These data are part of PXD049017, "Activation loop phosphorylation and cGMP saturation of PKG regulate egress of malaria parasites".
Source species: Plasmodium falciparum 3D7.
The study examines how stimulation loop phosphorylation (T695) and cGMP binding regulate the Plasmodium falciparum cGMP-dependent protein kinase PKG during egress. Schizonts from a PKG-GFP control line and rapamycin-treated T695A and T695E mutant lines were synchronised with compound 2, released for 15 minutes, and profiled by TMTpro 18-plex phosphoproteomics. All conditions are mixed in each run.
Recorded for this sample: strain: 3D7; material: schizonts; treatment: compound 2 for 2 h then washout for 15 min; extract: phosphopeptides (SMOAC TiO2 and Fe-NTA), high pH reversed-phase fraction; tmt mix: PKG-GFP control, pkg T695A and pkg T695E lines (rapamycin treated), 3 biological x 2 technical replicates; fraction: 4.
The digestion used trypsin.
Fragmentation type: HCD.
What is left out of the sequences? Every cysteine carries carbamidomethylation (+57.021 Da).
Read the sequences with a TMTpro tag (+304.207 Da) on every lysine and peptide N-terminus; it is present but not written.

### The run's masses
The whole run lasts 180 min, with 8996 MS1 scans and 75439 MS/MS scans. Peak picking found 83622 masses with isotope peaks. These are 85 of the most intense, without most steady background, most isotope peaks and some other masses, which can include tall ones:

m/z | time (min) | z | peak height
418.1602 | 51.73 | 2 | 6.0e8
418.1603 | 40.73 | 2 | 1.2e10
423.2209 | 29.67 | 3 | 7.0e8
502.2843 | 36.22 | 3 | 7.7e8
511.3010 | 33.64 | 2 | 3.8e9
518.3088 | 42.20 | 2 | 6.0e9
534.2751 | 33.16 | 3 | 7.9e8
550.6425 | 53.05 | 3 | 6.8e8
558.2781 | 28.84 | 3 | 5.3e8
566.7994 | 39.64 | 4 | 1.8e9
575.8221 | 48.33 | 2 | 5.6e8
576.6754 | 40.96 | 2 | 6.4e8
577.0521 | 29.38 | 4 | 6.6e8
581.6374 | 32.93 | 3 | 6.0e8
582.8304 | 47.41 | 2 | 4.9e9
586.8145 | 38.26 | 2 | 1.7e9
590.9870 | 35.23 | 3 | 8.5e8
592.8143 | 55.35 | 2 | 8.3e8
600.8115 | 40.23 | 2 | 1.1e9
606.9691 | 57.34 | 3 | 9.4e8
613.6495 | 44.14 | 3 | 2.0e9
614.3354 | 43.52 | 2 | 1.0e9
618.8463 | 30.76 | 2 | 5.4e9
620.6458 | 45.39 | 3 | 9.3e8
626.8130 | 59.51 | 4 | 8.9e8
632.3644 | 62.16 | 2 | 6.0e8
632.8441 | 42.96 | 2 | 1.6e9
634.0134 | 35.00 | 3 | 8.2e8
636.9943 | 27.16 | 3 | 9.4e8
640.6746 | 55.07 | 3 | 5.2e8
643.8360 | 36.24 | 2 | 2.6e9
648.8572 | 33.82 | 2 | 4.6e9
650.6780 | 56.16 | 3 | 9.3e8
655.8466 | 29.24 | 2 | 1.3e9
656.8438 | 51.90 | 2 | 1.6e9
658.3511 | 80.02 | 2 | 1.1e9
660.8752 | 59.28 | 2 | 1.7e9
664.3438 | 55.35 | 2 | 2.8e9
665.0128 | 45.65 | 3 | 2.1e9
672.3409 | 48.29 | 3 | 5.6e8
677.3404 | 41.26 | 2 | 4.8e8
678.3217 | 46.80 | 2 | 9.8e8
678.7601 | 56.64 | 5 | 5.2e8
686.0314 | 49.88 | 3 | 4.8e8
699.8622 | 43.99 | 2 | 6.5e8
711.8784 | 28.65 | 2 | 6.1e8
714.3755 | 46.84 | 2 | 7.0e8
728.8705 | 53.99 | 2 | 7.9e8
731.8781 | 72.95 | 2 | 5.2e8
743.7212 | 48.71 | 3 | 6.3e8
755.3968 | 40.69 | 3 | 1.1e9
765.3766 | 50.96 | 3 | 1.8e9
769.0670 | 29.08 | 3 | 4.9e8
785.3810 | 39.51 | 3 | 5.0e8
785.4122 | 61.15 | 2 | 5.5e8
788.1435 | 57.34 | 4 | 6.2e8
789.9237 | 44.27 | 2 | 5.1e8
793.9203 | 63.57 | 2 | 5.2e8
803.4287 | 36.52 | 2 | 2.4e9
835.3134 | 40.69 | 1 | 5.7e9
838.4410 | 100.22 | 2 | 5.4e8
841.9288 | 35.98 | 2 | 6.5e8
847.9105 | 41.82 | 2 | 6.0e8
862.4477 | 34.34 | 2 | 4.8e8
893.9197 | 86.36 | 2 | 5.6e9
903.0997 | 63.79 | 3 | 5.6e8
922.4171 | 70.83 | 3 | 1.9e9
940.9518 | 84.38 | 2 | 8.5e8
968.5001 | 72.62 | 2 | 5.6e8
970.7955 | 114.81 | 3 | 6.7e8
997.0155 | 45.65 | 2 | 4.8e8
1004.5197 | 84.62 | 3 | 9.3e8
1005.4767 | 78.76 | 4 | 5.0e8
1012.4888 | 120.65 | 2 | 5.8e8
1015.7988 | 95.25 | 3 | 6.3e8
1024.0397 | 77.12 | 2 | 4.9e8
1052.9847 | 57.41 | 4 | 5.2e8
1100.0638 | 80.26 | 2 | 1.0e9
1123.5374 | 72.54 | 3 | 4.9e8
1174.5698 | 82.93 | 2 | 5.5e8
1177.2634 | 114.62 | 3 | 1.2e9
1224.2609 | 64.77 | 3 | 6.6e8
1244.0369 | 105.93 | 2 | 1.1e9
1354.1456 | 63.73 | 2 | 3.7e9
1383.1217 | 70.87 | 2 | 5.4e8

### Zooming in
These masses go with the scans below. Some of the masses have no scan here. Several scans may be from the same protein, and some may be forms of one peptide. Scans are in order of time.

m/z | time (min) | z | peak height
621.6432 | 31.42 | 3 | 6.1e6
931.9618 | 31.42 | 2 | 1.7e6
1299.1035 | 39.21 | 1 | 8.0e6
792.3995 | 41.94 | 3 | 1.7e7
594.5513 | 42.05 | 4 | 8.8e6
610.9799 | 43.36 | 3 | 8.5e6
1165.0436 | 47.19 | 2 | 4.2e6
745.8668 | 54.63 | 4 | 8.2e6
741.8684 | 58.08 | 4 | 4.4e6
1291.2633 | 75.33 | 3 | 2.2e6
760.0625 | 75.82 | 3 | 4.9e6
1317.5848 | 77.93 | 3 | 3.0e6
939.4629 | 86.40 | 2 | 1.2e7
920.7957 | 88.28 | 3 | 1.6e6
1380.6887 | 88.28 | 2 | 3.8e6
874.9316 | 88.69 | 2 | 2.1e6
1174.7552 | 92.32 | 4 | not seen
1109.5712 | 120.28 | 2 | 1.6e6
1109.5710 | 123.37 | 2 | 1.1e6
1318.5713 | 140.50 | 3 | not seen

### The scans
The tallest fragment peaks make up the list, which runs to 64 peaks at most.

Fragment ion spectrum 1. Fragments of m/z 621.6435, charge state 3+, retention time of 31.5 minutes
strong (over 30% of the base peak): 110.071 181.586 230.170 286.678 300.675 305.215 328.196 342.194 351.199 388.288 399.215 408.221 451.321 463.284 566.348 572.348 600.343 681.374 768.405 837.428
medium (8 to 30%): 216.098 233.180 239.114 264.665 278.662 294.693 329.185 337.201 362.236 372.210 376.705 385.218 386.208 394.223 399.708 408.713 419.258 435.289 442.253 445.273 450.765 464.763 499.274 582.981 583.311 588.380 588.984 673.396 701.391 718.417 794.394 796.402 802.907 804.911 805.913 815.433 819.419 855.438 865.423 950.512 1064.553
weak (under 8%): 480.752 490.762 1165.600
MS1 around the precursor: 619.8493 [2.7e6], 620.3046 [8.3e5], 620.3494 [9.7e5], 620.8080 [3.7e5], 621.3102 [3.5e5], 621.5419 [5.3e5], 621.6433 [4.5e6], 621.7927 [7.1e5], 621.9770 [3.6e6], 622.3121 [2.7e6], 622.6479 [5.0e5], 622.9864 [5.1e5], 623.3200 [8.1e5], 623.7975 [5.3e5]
Labelled peaks: 110.071 immonium H, 216.098 TN internal, 239.114 TH internal, 300.675 b(3)++, 305.215 cleaved tag, 342.194 b(4)-H2O++, 351.199 b(4)++, 362.236 b(1), 399.215 b(5)-H2O++, 399.708 b(5)-NH3++, 408.221 b(5)++, 435.289 a(2), 445.273 b(2)-H2O, 451.321 y(1), 463.284 b(2), 464.763 b(6)++, 499.274 b(7)-H3PO4++, 566.348 y(2), 572.348 a(3), 583.311 y(8)-H3PO4++, 588.984 parent-H3PO4+++, 600.343 b(3), 673.396 a(4), 681.374 y(3), 701.391 b(4), 768.405 y(4), 815.433 b(5), 837.428 y(5)-H3PO4, 950.512 y(6)-H3PO4, 1064.553 y(7)-H3PO4, 1165.600 y(8)-H3PO4
Top hit: GTHTNIS(ph)SDDK
Reliability: high, 98%
From: Uncharacterized protein PF13_0277 (PF13_0277, Q8IDG7)

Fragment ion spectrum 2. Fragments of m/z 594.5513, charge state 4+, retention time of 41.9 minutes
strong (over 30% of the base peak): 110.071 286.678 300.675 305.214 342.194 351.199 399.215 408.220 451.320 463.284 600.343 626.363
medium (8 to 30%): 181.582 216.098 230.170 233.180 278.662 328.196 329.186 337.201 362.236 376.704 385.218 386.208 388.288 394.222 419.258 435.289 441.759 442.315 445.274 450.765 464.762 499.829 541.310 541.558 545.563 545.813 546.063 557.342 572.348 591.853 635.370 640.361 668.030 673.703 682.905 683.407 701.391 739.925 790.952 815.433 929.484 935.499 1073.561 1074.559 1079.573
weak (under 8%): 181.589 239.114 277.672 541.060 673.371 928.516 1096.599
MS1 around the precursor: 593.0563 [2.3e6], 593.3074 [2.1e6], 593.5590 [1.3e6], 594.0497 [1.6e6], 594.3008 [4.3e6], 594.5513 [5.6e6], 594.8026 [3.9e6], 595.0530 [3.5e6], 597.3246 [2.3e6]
Compared with scan 1, the neutral mass is about 512.27 Da heavier. Recurring here: scan 1's b(3), b(3)++, b(4), b(4)++, b(5), b(5)++, b(6)++ and y(1).
Labelled peaks: 110.071 immonium H, 216.098 TN internal, 239.114 TH internal, 300.675 b(3)++, 305.214 cleaved tag, 342.194 b(4)-H2O++, 351.199 b(4)++, 362.236 b(1), 399.215 b(5)-H2O++, 408.220 b(5)++, 435.289 a(2), 442.315 y(2)++, 445.274 b(2)-H2O, 451.320 y(1), 463.284 b(2), 464.762 b(6)++, 499.829 y(3)++, 557.342 y(4)++, 572.348 a(3), 591.853 y(5)-H3PO4++, 600.343 b(3), 701.391 b(4), 815.433 b(5), 928.516 b(6)
Top hit: GTHTNIS(ph)S(ph)DDKK
Reliability: high, 99%
From: Uncharacterized protein PF13_0277 (PF13_0277, Q8IDG7)

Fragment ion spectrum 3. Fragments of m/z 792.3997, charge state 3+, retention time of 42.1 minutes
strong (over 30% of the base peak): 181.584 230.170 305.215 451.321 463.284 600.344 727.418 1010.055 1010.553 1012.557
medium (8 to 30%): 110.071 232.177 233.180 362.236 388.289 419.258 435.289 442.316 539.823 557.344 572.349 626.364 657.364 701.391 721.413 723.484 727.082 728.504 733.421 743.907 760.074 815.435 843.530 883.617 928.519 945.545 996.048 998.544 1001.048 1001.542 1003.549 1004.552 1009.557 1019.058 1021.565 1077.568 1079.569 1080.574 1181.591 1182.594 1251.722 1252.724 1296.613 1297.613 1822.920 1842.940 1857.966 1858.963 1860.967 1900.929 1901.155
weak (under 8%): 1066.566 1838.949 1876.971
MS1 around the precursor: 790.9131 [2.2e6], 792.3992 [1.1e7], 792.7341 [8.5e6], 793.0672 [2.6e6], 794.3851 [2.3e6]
The same neutral mass as scan 2, at another charge and at about the same time. Recurring here: that scan's b(2), b(3), b(4), b(5), b(6), y(1), y(2)++ and y(4)++.
Labelled peaks: 110.071 immonium H, 305.215 cleaved tag, 362.236 b(1), 435.289 a(2), 442.316 y(2)++, 451.321 y(1), 463.284 b(2), 557.344 y(4)++, 572.349 a(3), 600.344 b(3), 701.391 b(4), 815.435 b(5), 883.617 y(2), 928.519 b(6)
Top hit: GTHTNIS(ph)S(ph)DDKK
Reliability: high, 99%
From: Uncharacterized protein PF13_0277 (PF13_0277, Q8IDG7)

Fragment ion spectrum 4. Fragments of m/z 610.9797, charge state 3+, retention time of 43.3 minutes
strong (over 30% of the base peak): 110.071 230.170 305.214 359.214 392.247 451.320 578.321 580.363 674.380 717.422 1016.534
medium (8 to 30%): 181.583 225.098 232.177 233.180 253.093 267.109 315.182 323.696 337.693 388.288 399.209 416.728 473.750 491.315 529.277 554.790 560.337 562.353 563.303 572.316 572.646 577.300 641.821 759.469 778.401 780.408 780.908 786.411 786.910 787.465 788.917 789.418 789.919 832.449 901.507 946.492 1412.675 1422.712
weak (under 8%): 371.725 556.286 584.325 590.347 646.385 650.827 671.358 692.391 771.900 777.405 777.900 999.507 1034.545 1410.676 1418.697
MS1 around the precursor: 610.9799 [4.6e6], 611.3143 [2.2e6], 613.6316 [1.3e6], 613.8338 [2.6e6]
Labelled peaks: 110.071 immonium H, 225.098 DH-CO internal, 253.093 DH internal, 267.109 HE internal, 305.214 cleaved tag, 359.214 y(3)++, 392.247 b(1), 416.728 y(4)++, 451.320 y(1), 473.750 y(5)++, 491.315 b(2), 560.337 b(3)-H3PO4, 562.353 y(2)-H2O, 577.300 b(8)-H3PO4++, 578.321 parent-H3PO4+++, 580.363 y(2), 641.821 b(9)-H3PO4++, 671.358 y(9)-H3PO4++, 674.380 b(4)-H3PO4, 717.422 y(3), 787.465 b(5)-H3PO4, 832.449 y(4), 901.507 b(6)-H3PO4, 946.492 y(5), 1016.534 b(7)-H3PO4
Top hit: SVS(ph)NLNDHEK
Reliability: high, 99%
From: Uncharacterized protein PF13_0277 (PF13_0277, Q8IDG7)

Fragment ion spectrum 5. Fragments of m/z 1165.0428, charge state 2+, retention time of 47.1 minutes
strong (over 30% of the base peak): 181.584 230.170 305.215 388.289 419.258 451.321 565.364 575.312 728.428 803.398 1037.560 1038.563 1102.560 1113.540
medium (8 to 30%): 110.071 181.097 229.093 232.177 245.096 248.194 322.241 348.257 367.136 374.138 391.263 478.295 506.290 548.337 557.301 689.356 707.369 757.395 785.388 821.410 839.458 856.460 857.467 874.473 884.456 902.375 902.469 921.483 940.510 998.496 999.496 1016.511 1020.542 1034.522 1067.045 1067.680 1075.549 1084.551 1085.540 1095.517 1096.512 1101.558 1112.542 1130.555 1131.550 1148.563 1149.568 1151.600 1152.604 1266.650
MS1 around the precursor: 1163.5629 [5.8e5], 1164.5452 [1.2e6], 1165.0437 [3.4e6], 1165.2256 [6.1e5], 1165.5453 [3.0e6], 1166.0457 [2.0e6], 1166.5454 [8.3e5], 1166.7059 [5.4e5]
Labelled peaks: 305.215 cleaved tag, 374.138 PM(ox)E internal, 391.263 a(1), 419.258 b(1), 451.321 y(1), 478.295 a(2), 506.290 b(2), 548.337 y(2)-NH3, 565.364 y(2), 575.312 b(3)-H3PO4, 689.356 b(4)-H3PO4, 728.428 y(3), 803.398 b(5)-H3PO4, 839.458 y(4)-H2O, 857.467 y(4), 902.469 b(6)-H3PO4, 940.510 y(5)-CH4SO, 1016.511 b(7)-H3PO4, 1037.560 y(6)-CH4SO, 1038.563 y(6)-CH4SO isotope, 1101.558 y(6), 1102.560 y(6) isotope, 1130.555 b(8)-H3PO4, 1131.550 b(8)-H3PO4 isotope, 1151.600 y(7)-CH4SO
Top hit: NSS(ph)NNVNNPM(ox)EYNK
Reliability: high, 98%
From: Uncharacterized protein PF13_0277 (PF13_0277, Q8IDG7)

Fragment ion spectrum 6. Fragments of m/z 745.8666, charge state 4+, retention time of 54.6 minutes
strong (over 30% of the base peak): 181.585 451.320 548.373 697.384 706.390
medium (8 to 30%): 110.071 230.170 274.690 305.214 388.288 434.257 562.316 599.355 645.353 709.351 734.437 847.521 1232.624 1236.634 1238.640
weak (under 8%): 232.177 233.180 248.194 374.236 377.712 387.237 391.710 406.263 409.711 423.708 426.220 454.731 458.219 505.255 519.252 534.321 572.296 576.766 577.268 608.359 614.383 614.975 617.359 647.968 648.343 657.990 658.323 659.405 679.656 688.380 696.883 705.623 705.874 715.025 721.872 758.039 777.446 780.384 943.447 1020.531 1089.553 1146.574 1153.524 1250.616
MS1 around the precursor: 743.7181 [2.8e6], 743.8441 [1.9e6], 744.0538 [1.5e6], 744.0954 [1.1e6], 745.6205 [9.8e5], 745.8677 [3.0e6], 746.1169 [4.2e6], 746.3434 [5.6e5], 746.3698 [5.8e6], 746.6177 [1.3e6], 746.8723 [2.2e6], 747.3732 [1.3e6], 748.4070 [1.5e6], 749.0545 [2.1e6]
Labelled peaks: 110.071 immonium H, 274.690 y(2)++, 305.214 cleaved tag, 406.263 a(1), 423.708 b(4)++, 434.257 b(1), 451.320 y(1), 458.219 b(5)-H3PO4++, 534.321 a(2), 548.373 y(2), 562.316 b(2), 645.353 b(3)-CH4SO, 659.405 y(3)-H2O, 709.351 b(3), 734.437 y(4), 758.039 y(14)+++, 847.521 y(5)
Top hit: EQM(ox)HS(ph)GEDEKEELGEPK
Reliability: high, 99%
From: Uncharacterized protein PF13_0277 (PF13_0277, Q8IDG7)

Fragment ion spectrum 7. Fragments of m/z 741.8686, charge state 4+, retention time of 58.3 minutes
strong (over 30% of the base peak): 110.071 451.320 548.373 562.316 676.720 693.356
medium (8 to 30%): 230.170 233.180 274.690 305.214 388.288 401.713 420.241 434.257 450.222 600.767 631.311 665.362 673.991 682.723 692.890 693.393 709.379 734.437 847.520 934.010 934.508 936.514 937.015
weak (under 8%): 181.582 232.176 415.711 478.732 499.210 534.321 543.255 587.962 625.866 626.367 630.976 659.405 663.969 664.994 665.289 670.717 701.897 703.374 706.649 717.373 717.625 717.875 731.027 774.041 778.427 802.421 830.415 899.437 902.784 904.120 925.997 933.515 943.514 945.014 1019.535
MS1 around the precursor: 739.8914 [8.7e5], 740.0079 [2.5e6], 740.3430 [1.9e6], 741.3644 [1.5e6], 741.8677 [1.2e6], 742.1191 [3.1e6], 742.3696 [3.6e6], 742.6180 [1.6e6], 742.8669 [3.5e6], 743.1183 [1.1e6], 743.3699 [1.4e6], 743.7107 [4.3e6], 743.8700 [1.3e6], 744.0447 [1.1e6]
Compared with scan 6, this peptide measures about 15.99 Da lighter. The peaks in common include scan 6's b(1), b(2), y(1), y(2), y(2)++, y(4) and y(5). Shifted by that mass, divided by the ion's charge: that scan's b(3) to 693.356, b(4)++ to 415.711.
Labelled peaks: 110.071 immonium H, 274.690 y(2)++, 305.214 cleaved tag, 415.711 b(4)++, 434.257 b(1), 450.222 b(5)-H3PO4++, 451.320 y(1), 478.732 b(6)-H3PO4++, 499.210 b(5)++, 534.321 a(2), 543.255 b(7)-H3PO4++, 548.373 y(2), 562.316 b(2), 600.767 b(8)-H3PO4++, 659.405 y(3)-H2O, 665.289 b(9)-H3PO4++, 665.362 a(3), 693.356 b(3), 706.649 b(12)+++, 717.373 parent-H3PO4++++, 717.625 parent-H3PO4++++ isotope, 717.875 parent-H3PO4++++ 2nd isotope, 734.437 y(4), 802.421 a(4), 830.415 b(4), 847.520 y(5), 899.437 b(5)-H3PO4
Top hit: EQMHS(ph)GEDEKEELGEPK
Reliability: high, 99%
From: Uncharacterized protein PF13_0277 (PF13_0277, Q8IDG7)

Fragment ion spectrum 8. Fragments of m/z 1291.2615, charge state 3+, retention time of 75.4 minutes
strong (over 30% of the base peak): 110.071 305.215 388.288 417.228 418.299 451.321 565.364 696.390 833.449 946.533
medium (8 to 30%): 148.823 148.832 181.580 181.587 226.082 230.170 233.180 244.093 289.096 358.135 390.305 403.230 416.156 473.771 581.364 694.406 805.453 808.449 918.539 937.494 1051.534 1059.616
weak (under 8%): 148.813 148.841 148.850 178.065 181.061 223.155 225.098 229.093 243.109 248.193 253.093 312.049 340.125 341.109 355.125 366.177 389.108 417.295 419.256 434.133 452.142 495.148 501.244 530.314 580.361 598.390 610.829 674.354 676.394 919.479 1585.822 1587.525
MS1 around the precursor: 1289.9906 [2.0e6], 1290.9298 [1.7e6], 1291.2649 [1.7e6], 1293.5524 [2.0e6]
Labelled peaks: 110.071 immonium H, 225.098 DH-CO internal, 226.082 NE-H2O internal, 229.093 NN internal, 243.109 NQ internal, 244.093 NE internal, 253.093 DH internal, 289.096 CQ internal, 305.215 cleaved tag, 340.125 NEN-H2O internal, 358.135 NEN internal, 366.177 DHI internal, 390.305 a(1), 416.156 YDH internal, 417.228 b(4)++, 418.299 b(1), 451.321 y(1), 473.771 b(5)++, 530.314 b(6)++, 565.364 y(2), 581.364 b(2), 674.354 b(8)++, 676.394 y(3)-H2O, 694.406 y(3), 696.390 b(3), 805.453 a(4), 808.449 y(4), 833.449 b(4), 918.539 a(5), 919.479 y(5)-H2O, 937.494 y(5), 946.533 b(5), 1051.534 y(6), 1059.616 b(6)
Top hit: IYDHIICQSEGDNNQNENENQNENENK selected as M+1
Reliability: medium, 65%
Next best: IYDHIICQSEGDN(deam)NQNENENQNENENK [very low, 5%]; IYDHIICQSEGDNNQN(deam)ENENQNENENK [very low, 5%]; IYDHIICQSEGDNN(deam)QNENENQNENENK [very low, 5%]
From: Symplekin C-terminal domain-containing protein (PF3D7_1218200, Q8I5M6)

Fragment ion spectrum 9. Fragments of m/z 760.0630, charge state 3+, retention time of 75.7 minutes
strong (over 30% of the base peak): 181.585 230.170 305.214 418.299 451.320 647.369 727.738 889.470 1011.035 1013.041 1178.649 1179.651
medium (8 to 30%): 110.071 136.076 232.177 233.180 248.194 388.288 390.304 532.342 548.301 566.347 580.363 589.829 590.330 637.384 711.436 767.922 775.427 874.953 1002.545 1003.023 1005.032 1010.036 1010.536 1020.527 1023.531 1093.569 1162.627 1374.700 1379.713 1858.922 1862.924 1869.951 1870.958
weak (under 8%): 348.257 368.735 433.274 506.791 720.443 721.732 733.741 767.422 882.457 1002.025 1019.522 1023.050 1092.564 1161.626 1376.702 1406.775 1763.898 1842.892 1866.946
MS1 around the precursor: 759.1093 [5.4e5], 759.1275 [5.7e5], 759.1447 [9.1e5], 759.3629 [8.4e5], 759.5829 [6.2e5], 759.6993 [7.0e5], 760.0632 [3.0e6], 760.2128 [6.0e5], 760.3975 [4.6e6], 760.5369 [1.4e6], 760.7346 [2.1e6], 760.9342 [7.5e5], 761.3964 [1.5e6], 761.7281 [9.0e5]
Labelled peaks: 305.214 cleaved tag, 368.735 y(3)++, 390.304 a(1), 418.299 b(1), 451.320 y(1), 506.791 y(5)++, 532.342 b(2), 580.363 y(2), 589.829 y(7)-H3PO4++, 590.330 y(7)-H3PO4++ isotope, 647.369 b(3), 767.422 y(10)-H3PO4++, 775.427 b(4), 889.470 b(5), 1002.545 b(6), 1178.649 y(7)-H3PO4, 1179.651 y(7)-H3PO4 isotope
Top hit: INDQNIPS(ph)FEREK
Reliability: high, 99%
From: Symplekin C-terminal domain-containing protein (PF3D7_1218200, Q8I5M6)

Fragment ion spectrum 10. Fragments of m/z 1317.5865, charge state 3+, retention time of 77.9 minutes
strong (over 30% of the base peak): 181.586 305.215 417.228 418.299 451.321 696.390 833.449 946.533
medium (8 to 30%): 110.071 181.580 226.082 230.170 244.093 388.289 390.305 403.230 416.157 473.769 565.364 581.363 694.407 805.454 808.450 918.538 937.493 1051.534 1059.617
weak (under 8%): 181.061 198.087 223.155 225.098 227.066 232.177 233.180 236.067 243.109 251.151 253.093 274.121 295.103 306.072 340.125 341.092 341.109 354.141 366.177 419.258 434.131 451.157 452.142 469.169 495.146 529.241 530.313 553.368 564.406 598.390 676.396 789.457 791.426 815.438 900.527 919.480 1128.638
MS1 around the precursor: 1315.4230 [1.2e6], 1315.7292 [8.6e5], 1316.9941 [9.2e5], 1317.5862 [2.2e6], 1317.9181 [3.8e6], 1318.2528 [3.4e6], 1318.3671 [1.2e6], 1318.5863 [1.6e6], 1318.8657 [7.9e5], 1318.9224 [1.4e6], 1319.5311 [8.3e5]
Labelled peaks: 110.071 immonium H, 223.155 HI-CO internal, 225.098 DH-CO internal, 226.082 NE-H2O internal, 243.109 NQ internal, 244.093 NE internal, 251.151 HI internal, 253.093 DH internal, 274.121 IC internal, 305.215 cleaved tag, 366.177 DHI internal, 390.305 a(1), 416.157 YDH internal, 417.228 b(4)++, 418.299 b(1), 451.321 y(1), 473.769 b(5)++, 529.241 YDHI internal, 530.313 b(6)++, 553.368 a(2), 565.364 y(2), 581.363 b(2), 676.396 y(3)-H2O, 694.407 y(3), 696.390 b(3), 791.426 y(4)-NH3, 805.454 a(4), 808.450 y(4), 815.438 b(4)-H2O, 833.449 b(4), 918.538 a(5), 919.480 y(5)-H2O, 937.493 y(5), 946.533 b(5), 1051.534 y(6), 1059.617 b(6)
Top hit: IYDHIICQS(ph)EGDNNQNENENQNENENK
Reliability: fairly high, 90%
From: Symplekin C-terminal domain-containing protein (PF3D7_1218200, Q8I5M6)

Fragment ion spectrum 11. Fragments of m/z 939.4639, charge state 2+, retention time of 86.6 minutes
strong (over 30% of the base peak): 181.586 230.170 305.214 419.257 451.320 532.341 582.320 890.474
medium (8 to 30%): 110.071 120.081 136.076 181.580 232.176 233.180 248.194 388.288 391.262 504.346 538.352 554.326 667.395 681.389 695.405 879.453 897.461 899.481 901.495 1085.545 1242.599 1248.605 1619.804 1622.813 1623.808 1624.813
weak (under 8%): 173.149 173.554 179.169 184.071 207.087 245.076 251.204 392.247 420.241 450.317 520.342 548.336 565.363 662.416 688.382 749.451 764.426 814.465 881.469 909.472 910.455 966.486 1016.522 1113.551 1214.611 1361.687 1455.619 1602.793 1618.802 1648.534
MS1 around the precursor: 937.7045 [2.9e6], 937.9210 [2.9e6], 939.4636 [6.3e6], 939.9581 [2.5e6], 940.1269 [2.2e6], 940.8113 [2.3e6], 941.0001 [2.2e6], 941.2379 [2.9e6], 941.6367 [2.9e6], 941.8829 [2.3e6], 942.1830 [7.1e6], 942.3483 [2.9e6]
Labelled peaks: 120.081 immonium F, 136.076 immonium Y, 305.214 cleaved tag, 391.262 a(1), 419.257 b(1), 451.320 y(1), 504.346 a(2), 520.342 y(2)-H2O, 532.341 b(2), 538.352 y(2), 667.395 y(3), 695.405 b(3), 764.426 b(4)-H3PO4, 814.465 y(4), 879.453 b(5)-H3PO4, 890.474 parent-H3PO4++, 901.495 y(5), 966.486 b(6)-H3PO4, 1016.522 y(6), 1085.545 y(7)-H3PO4, 1113.551 b(7)-H3PO4, 1242.599 b(8)-H3PO4, 1248.605 y(8)-H3PO4, 1361.687 y(9)-H3PO4
Top hit: NIYS(ph)DSFESK
Reliability: high, 99%
From: Uncharacterized protein PF13_0277 (PF13_0277, Q8IDG7)

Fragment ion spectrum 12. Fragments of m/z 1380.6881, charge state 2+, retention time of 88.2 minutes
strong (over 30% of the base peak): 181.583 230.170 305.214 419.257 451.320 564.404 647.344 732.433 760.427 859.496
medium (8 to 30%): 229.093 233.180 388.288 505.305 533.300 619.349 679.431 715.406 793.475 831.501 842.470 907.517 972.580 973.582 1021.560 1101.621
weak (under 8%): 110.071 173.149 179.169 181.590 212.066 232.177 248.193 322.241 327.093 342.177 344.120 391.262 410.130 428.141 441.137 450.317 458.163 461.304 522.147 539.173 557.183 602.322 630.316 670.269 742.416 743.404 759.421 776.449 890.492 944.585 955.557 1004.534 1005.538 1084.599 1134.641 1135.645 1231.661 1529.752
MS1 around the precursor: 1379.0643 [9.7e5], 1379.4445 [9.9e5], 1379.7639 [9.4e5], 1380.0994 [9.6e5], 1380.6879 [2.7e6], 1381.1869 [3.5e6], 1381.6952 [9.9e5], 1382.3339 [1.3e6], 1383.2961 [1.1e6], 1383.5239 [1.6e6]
Labelled peaks: 229.093 NN internal, 305.214 cleaved tag, 342.177 NNI internal, 344.120 NND internal, 391.262 a(1), 419.257 b(1), 451.320 y(1), 458.163 NNND internal, 505.305 a(2), 533.300 b(2), 539.173 LEES(ph) internal, 564.404 y(2), 619.349 a(3), 630.316 b(3)-NH3, 647.344 b(3), 679.431 y(3), 732.433 a(4), 742.416 b(4)-H2O, 743.404 b(4)-NH3, 760.427 b(4), 776.449 y(4)-NH3, 793.475 y(4), 831.501 a(5), 842.470 b(5)-NH3, 859.496 b(5), 890.492 y(5)-NH3, 907.517 y(5), 944.585 a(6), 955.557 b(6)-NH3, 972.580 b(6), 1004.534 y(6)-NH3, 1005.538 y(6)-NH3 isotope, 1021.560 y(6), 1084.599 b(7)-NH3, 1101.621 b(7), 1134.641 y(7), 1135.645 y(7) isotope, 1231.661 y(8)-H2O
Top hit: NNNIVLEES(ph)NDINNNDIK
Reliability: high, 99%
From: Symplekin C-terminal domain-containing protein (PF3D7_1218200, Q8I5M6)

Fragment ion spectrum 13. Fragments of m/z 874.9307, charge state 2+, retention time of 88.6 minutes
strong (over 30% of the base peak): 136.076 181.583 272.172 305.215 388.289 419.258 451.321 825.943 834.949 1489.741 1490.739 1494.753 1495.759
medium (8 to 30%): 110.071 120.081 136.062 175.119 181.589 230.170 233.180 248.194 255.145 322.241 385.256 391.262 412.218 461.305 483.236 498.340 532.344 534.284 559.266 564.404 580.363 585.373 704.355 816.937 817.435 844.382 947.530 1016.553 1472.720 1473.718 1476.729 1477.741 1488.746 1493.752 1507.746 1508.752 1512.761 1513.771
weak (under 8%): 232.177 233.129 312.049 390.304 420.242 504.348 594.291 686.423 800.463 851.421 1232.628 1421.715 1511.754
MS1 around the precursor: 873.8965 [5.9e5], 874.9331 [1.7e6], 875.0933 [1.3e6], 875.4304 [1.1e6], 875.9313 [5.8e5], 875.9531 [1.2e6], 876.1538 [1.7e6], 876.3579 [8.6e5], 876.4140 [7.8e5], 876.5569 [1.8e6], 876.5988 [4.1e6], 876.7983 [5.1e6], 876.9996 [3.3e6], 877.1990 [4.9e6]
Labelled peaks: 120.081 immonium F, 175.119 y(1), 255.145 y(2)-NH3, 272.172 y(2), 305.215 cleaved tag, 385.256 y(3), 391.262 a(1), 419.258 b(1), 498.340 y(4), 585.373 y(5), 686.423 y(6), 704.355 b(4)-H3PO4, 800.463 y(7), 825.943 parent-H3PO4++, 851.421 b(5)-H3PO4, 947.530 y(8), 1016.553 y(9)-H3PO4, 1232.628 y(11)-H3PO4
Top hit: NSES(ph)FNTSIIPR
Reliability: fairly high, 95%
From: Uncharacterized protein PF13_0277 (PF13_0277, Q8IDG7)

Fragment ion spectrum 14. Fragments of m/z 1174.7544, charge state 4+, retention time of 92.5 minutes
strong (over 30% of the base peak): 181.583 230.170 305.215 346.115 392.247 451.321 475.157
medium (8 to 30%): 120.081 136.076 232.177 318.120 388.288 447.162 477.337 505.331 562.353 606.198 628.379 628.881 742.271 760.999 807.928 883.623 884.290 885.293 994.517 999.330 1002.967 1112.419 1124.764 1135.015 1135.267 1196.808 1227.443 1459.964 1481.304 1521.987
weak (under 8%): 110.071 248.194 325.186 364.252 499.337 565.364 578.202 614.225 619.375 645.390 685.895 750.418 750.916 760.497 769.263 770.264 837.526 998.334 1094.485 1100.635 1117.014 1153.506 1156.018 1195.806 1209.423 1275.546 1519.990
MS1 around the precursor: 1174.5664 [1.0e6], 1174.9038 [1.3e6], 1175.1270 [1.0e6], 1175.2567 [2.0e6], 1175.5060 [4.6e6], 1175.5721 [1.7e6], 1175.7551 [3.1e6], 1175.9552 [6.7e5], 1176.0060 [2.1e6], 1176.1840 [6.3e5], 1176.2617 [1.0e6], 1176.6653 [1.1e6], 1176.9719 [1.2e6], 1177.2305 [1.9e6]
Labelled peaks: none made
Top hit: unassigned

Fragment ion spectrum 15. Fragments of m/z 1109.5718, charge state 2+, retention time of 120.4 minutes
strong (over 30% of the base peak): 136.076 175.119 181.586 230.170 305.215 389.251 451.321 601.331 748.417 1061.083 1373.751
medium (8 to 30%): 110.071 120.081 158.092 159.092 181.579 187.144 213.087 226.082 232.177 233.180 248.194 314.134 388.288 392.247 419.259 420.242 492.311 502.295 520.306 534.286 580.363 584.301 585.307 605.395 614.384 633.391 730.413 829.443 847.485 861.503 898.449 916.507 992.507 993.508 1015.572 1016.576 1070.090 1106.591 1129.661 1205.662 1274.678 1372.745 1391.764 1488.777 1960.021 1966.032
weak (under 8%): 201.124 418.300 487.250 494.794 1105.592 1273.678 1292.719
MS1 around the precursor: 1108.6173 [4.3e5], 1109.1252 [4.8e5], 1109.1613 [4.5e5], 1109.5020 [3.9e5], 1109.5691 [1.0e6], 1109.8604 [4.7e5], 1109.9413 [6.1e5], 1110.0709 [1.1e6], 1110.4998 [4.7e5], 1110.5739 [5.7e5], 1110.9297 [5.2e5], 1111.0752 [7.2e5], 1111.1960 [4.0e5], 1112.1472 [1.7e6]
Labelled peaks: 136.076 immonium Y, 158.092 y(1)-NH3, 175.119 y(1), 213.087 PD internal, 305.215 cleaved tag, 314.134 PDT internal, 389.251 y(3), 392.247 b(1), 487.250 y(4)-NH3, 492.311 a(2), 502.295 b(2)-H2O, 520.306 b(2), 584.301 y(5)-NH3, 601.331 y(5), 605.395 a(3), 633.391 b(3), 730.413 b(4)-H2O, 748.417 b(4), 829.443 y(7), 847.485 b(5), 916.507 b(6)-H3PO4, 992.507 y(8), 1015.572 b(7)-H3PO4, 1105.592 y(9), 1273.678 y(11)-H3PO4, 1274.678 y(11)-H3PO4 isotope, 1372.745 y(12)-H3PO4, 1488.777 b(10)
Top hit: SQIDVS(ph)VIYVEPDTLR
Reliability: high, 99%
From: 40S ribosomal protein S17, putative (PF3D7_1242700, Q8I502)

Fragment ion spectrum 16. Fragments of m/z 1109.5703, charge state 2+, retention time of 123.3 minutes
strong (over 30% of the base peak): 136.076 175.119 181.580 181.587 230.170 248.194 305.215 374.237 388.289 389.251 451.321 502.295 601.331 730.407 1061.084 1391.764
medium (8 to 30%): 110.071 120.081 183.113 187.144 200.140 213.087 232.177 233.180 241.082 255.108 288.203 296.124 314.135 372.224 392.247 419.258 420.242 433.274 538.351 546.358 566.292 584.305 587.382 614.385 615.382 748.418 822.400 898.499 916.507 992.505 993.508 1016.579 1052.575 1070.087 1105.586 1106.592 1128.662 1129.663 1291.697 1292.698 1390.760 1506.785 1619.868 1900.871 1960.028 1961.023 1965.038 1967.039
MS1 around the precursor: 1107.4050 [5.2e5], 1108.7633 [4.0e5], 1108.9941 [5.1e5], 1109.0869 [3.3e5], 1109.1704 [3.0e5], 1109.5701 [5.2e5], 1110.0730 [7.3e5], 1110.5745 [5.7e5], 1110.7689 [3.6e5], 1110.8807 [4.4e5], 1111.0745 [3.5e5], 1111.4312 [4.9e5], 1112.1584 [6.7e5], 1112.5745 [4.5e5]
Same precursor as scan 15, but 3 min later. A modification may sit on another residue here, which would move the fragments between the two sites. Shared peaks include scan 15's y(1), y(3), y(5), y(8) and y(9).
Labelled peaks: 136.076 immonium Y, 175.119 y(1), 288.203 y(2), 296.124 PDT-H2O internal, 305.215 cleaved tag, 314.135 PDT internal, 372.224 y(3)-NH3, 389.251 y(3), 502.295 b(2)-H3PO4, 584.305 y(5)-NH3, 601.331 y(5), 615.382 b(3)-H3PO4, 730.407 b(4)-H3PO4, 916.507 b(6)-H3PO4, 992.505 y(8), 993.508 y(8) isotope, 1105.586 y(9), 1128.662 b(8)-H3PO4, 1129.663 b(8)-H3PO4 isotope, 1291.697 y(11), 1390.760 y(12)
Top hit: S(ph)QIDVSVIYVEPDTLR
Reliability: high, 99%
From: 40S ribosomal protein S17, putative (PF3D7_1242700, Q8I502)

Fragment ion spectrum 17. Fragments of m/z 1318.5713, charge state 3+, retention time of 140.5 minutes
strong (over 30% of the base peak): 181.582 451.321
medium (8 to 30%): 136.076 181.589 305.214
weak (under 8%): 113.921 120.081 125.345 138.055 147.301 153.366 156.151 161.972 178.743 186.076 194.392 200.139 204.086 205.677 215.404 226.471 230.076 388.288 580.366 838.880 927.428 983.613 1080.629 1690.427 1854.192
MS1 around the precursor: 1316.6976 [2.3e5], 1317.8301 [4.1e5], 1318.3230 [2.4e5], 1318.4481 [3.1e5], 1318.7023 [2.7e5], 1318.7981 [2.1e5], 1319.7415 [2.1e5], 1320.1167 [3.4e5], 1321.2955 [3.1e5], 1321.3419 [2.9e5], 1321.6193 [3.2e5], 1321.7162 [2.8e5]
Labelled peaks: none made
Top hit: no confident match

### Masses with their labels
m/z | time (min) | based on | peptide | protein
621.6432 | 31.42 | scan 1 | GTHTNIS(ph)SDDK | PF13_0277
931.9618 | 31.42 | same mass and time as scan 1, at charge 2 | GTHTNIS(ph)SDDK | PF13_0277
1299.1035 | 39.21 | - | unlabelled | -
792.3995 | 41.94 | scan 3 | GTHTNIS(ph)S(ph)DDKK | PF13_0277
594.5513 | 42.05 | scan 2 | GTHTNIS(ph)S(ph)DDKK | PF13_0277
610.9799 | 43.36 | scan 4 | SVS(ph)NLNDHEK | PF13_0277
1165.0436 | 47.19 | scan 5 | NSS(ph)NNVNNPM(ox)EYNK | PF13_0277
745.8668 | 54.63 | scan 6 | EQM(ox)HS(ph)GEDEKEELGEPK | PF13_0277
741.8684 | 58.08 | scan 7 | EQMHS(ph)GEDEKEELGEPK | PF13_0277
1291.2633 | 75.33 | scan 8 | IYDHIICQSEGDNNQNENENQNENENK selected as M+1 (uncertain) | Symplekin C-terminal domain-containing protein (Q8I5M6)
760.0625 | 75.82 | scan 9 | INDQNIPS(ph)FEREK | Symplekin C-terminal domain-containing protein (Q8I5M6)
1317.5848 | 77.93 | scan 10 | IYDHIICQS(ph)EGDNNQNENENQNENENK | Symplekin C-terminal domain-containing protein (Q8I5M6)
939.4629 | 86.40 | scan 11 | NIYS(ph)DSFESK | PF13_0277
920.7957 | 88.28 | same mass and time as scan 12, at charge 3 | NNNIVLEES(ph)NDINNNDIK | Symplekin C-terminal domain-containing protein (Q8I5M6)
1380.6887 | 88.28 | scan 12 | NNNIVLEES(ph)NDINNNDIK | Symplekin C-terminal domain-containing protein (Q8I5M6)
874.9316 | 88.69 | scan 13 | NSES(ph)FNTSIIPR | PF13_0277
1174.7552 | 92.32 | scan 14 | unlabelled | -
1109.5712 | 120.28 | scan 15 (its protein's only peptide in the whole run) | SQIDVS(ph)VIYVEPDTLR | 40S ribosomal protein S17, putative (Q8I502) (rests on one peptide)
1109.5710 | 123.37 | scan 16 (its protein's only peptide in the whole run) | S(ph)QIDVSVIYVEPDTLR | 40S ribosomal protein S17, putative (Q8I502) (rests on one peptide)
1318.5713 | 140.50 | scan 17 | unlabelled | -

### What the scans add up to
- Scans 1, 2, 3, 4, 5, 6, 7, 11 and 13: 7 peptides of Uncharacterized protein PF13_0277 (PF13_0277, Q8IDG7). These scans cover residues 569-580, 602-611, 974-990, 1734-1747, 1850-1859 and 1953-1964 of its 2068 residues.
- Scans 8, 9, 10 and 12: 3 peptides of Symplekin C-terminal domain-containing protein (PF3D7_1218200, Q8I5M6). These scans cover residues 285-311, 401-413 and 1820-1837 of its 2134 residues.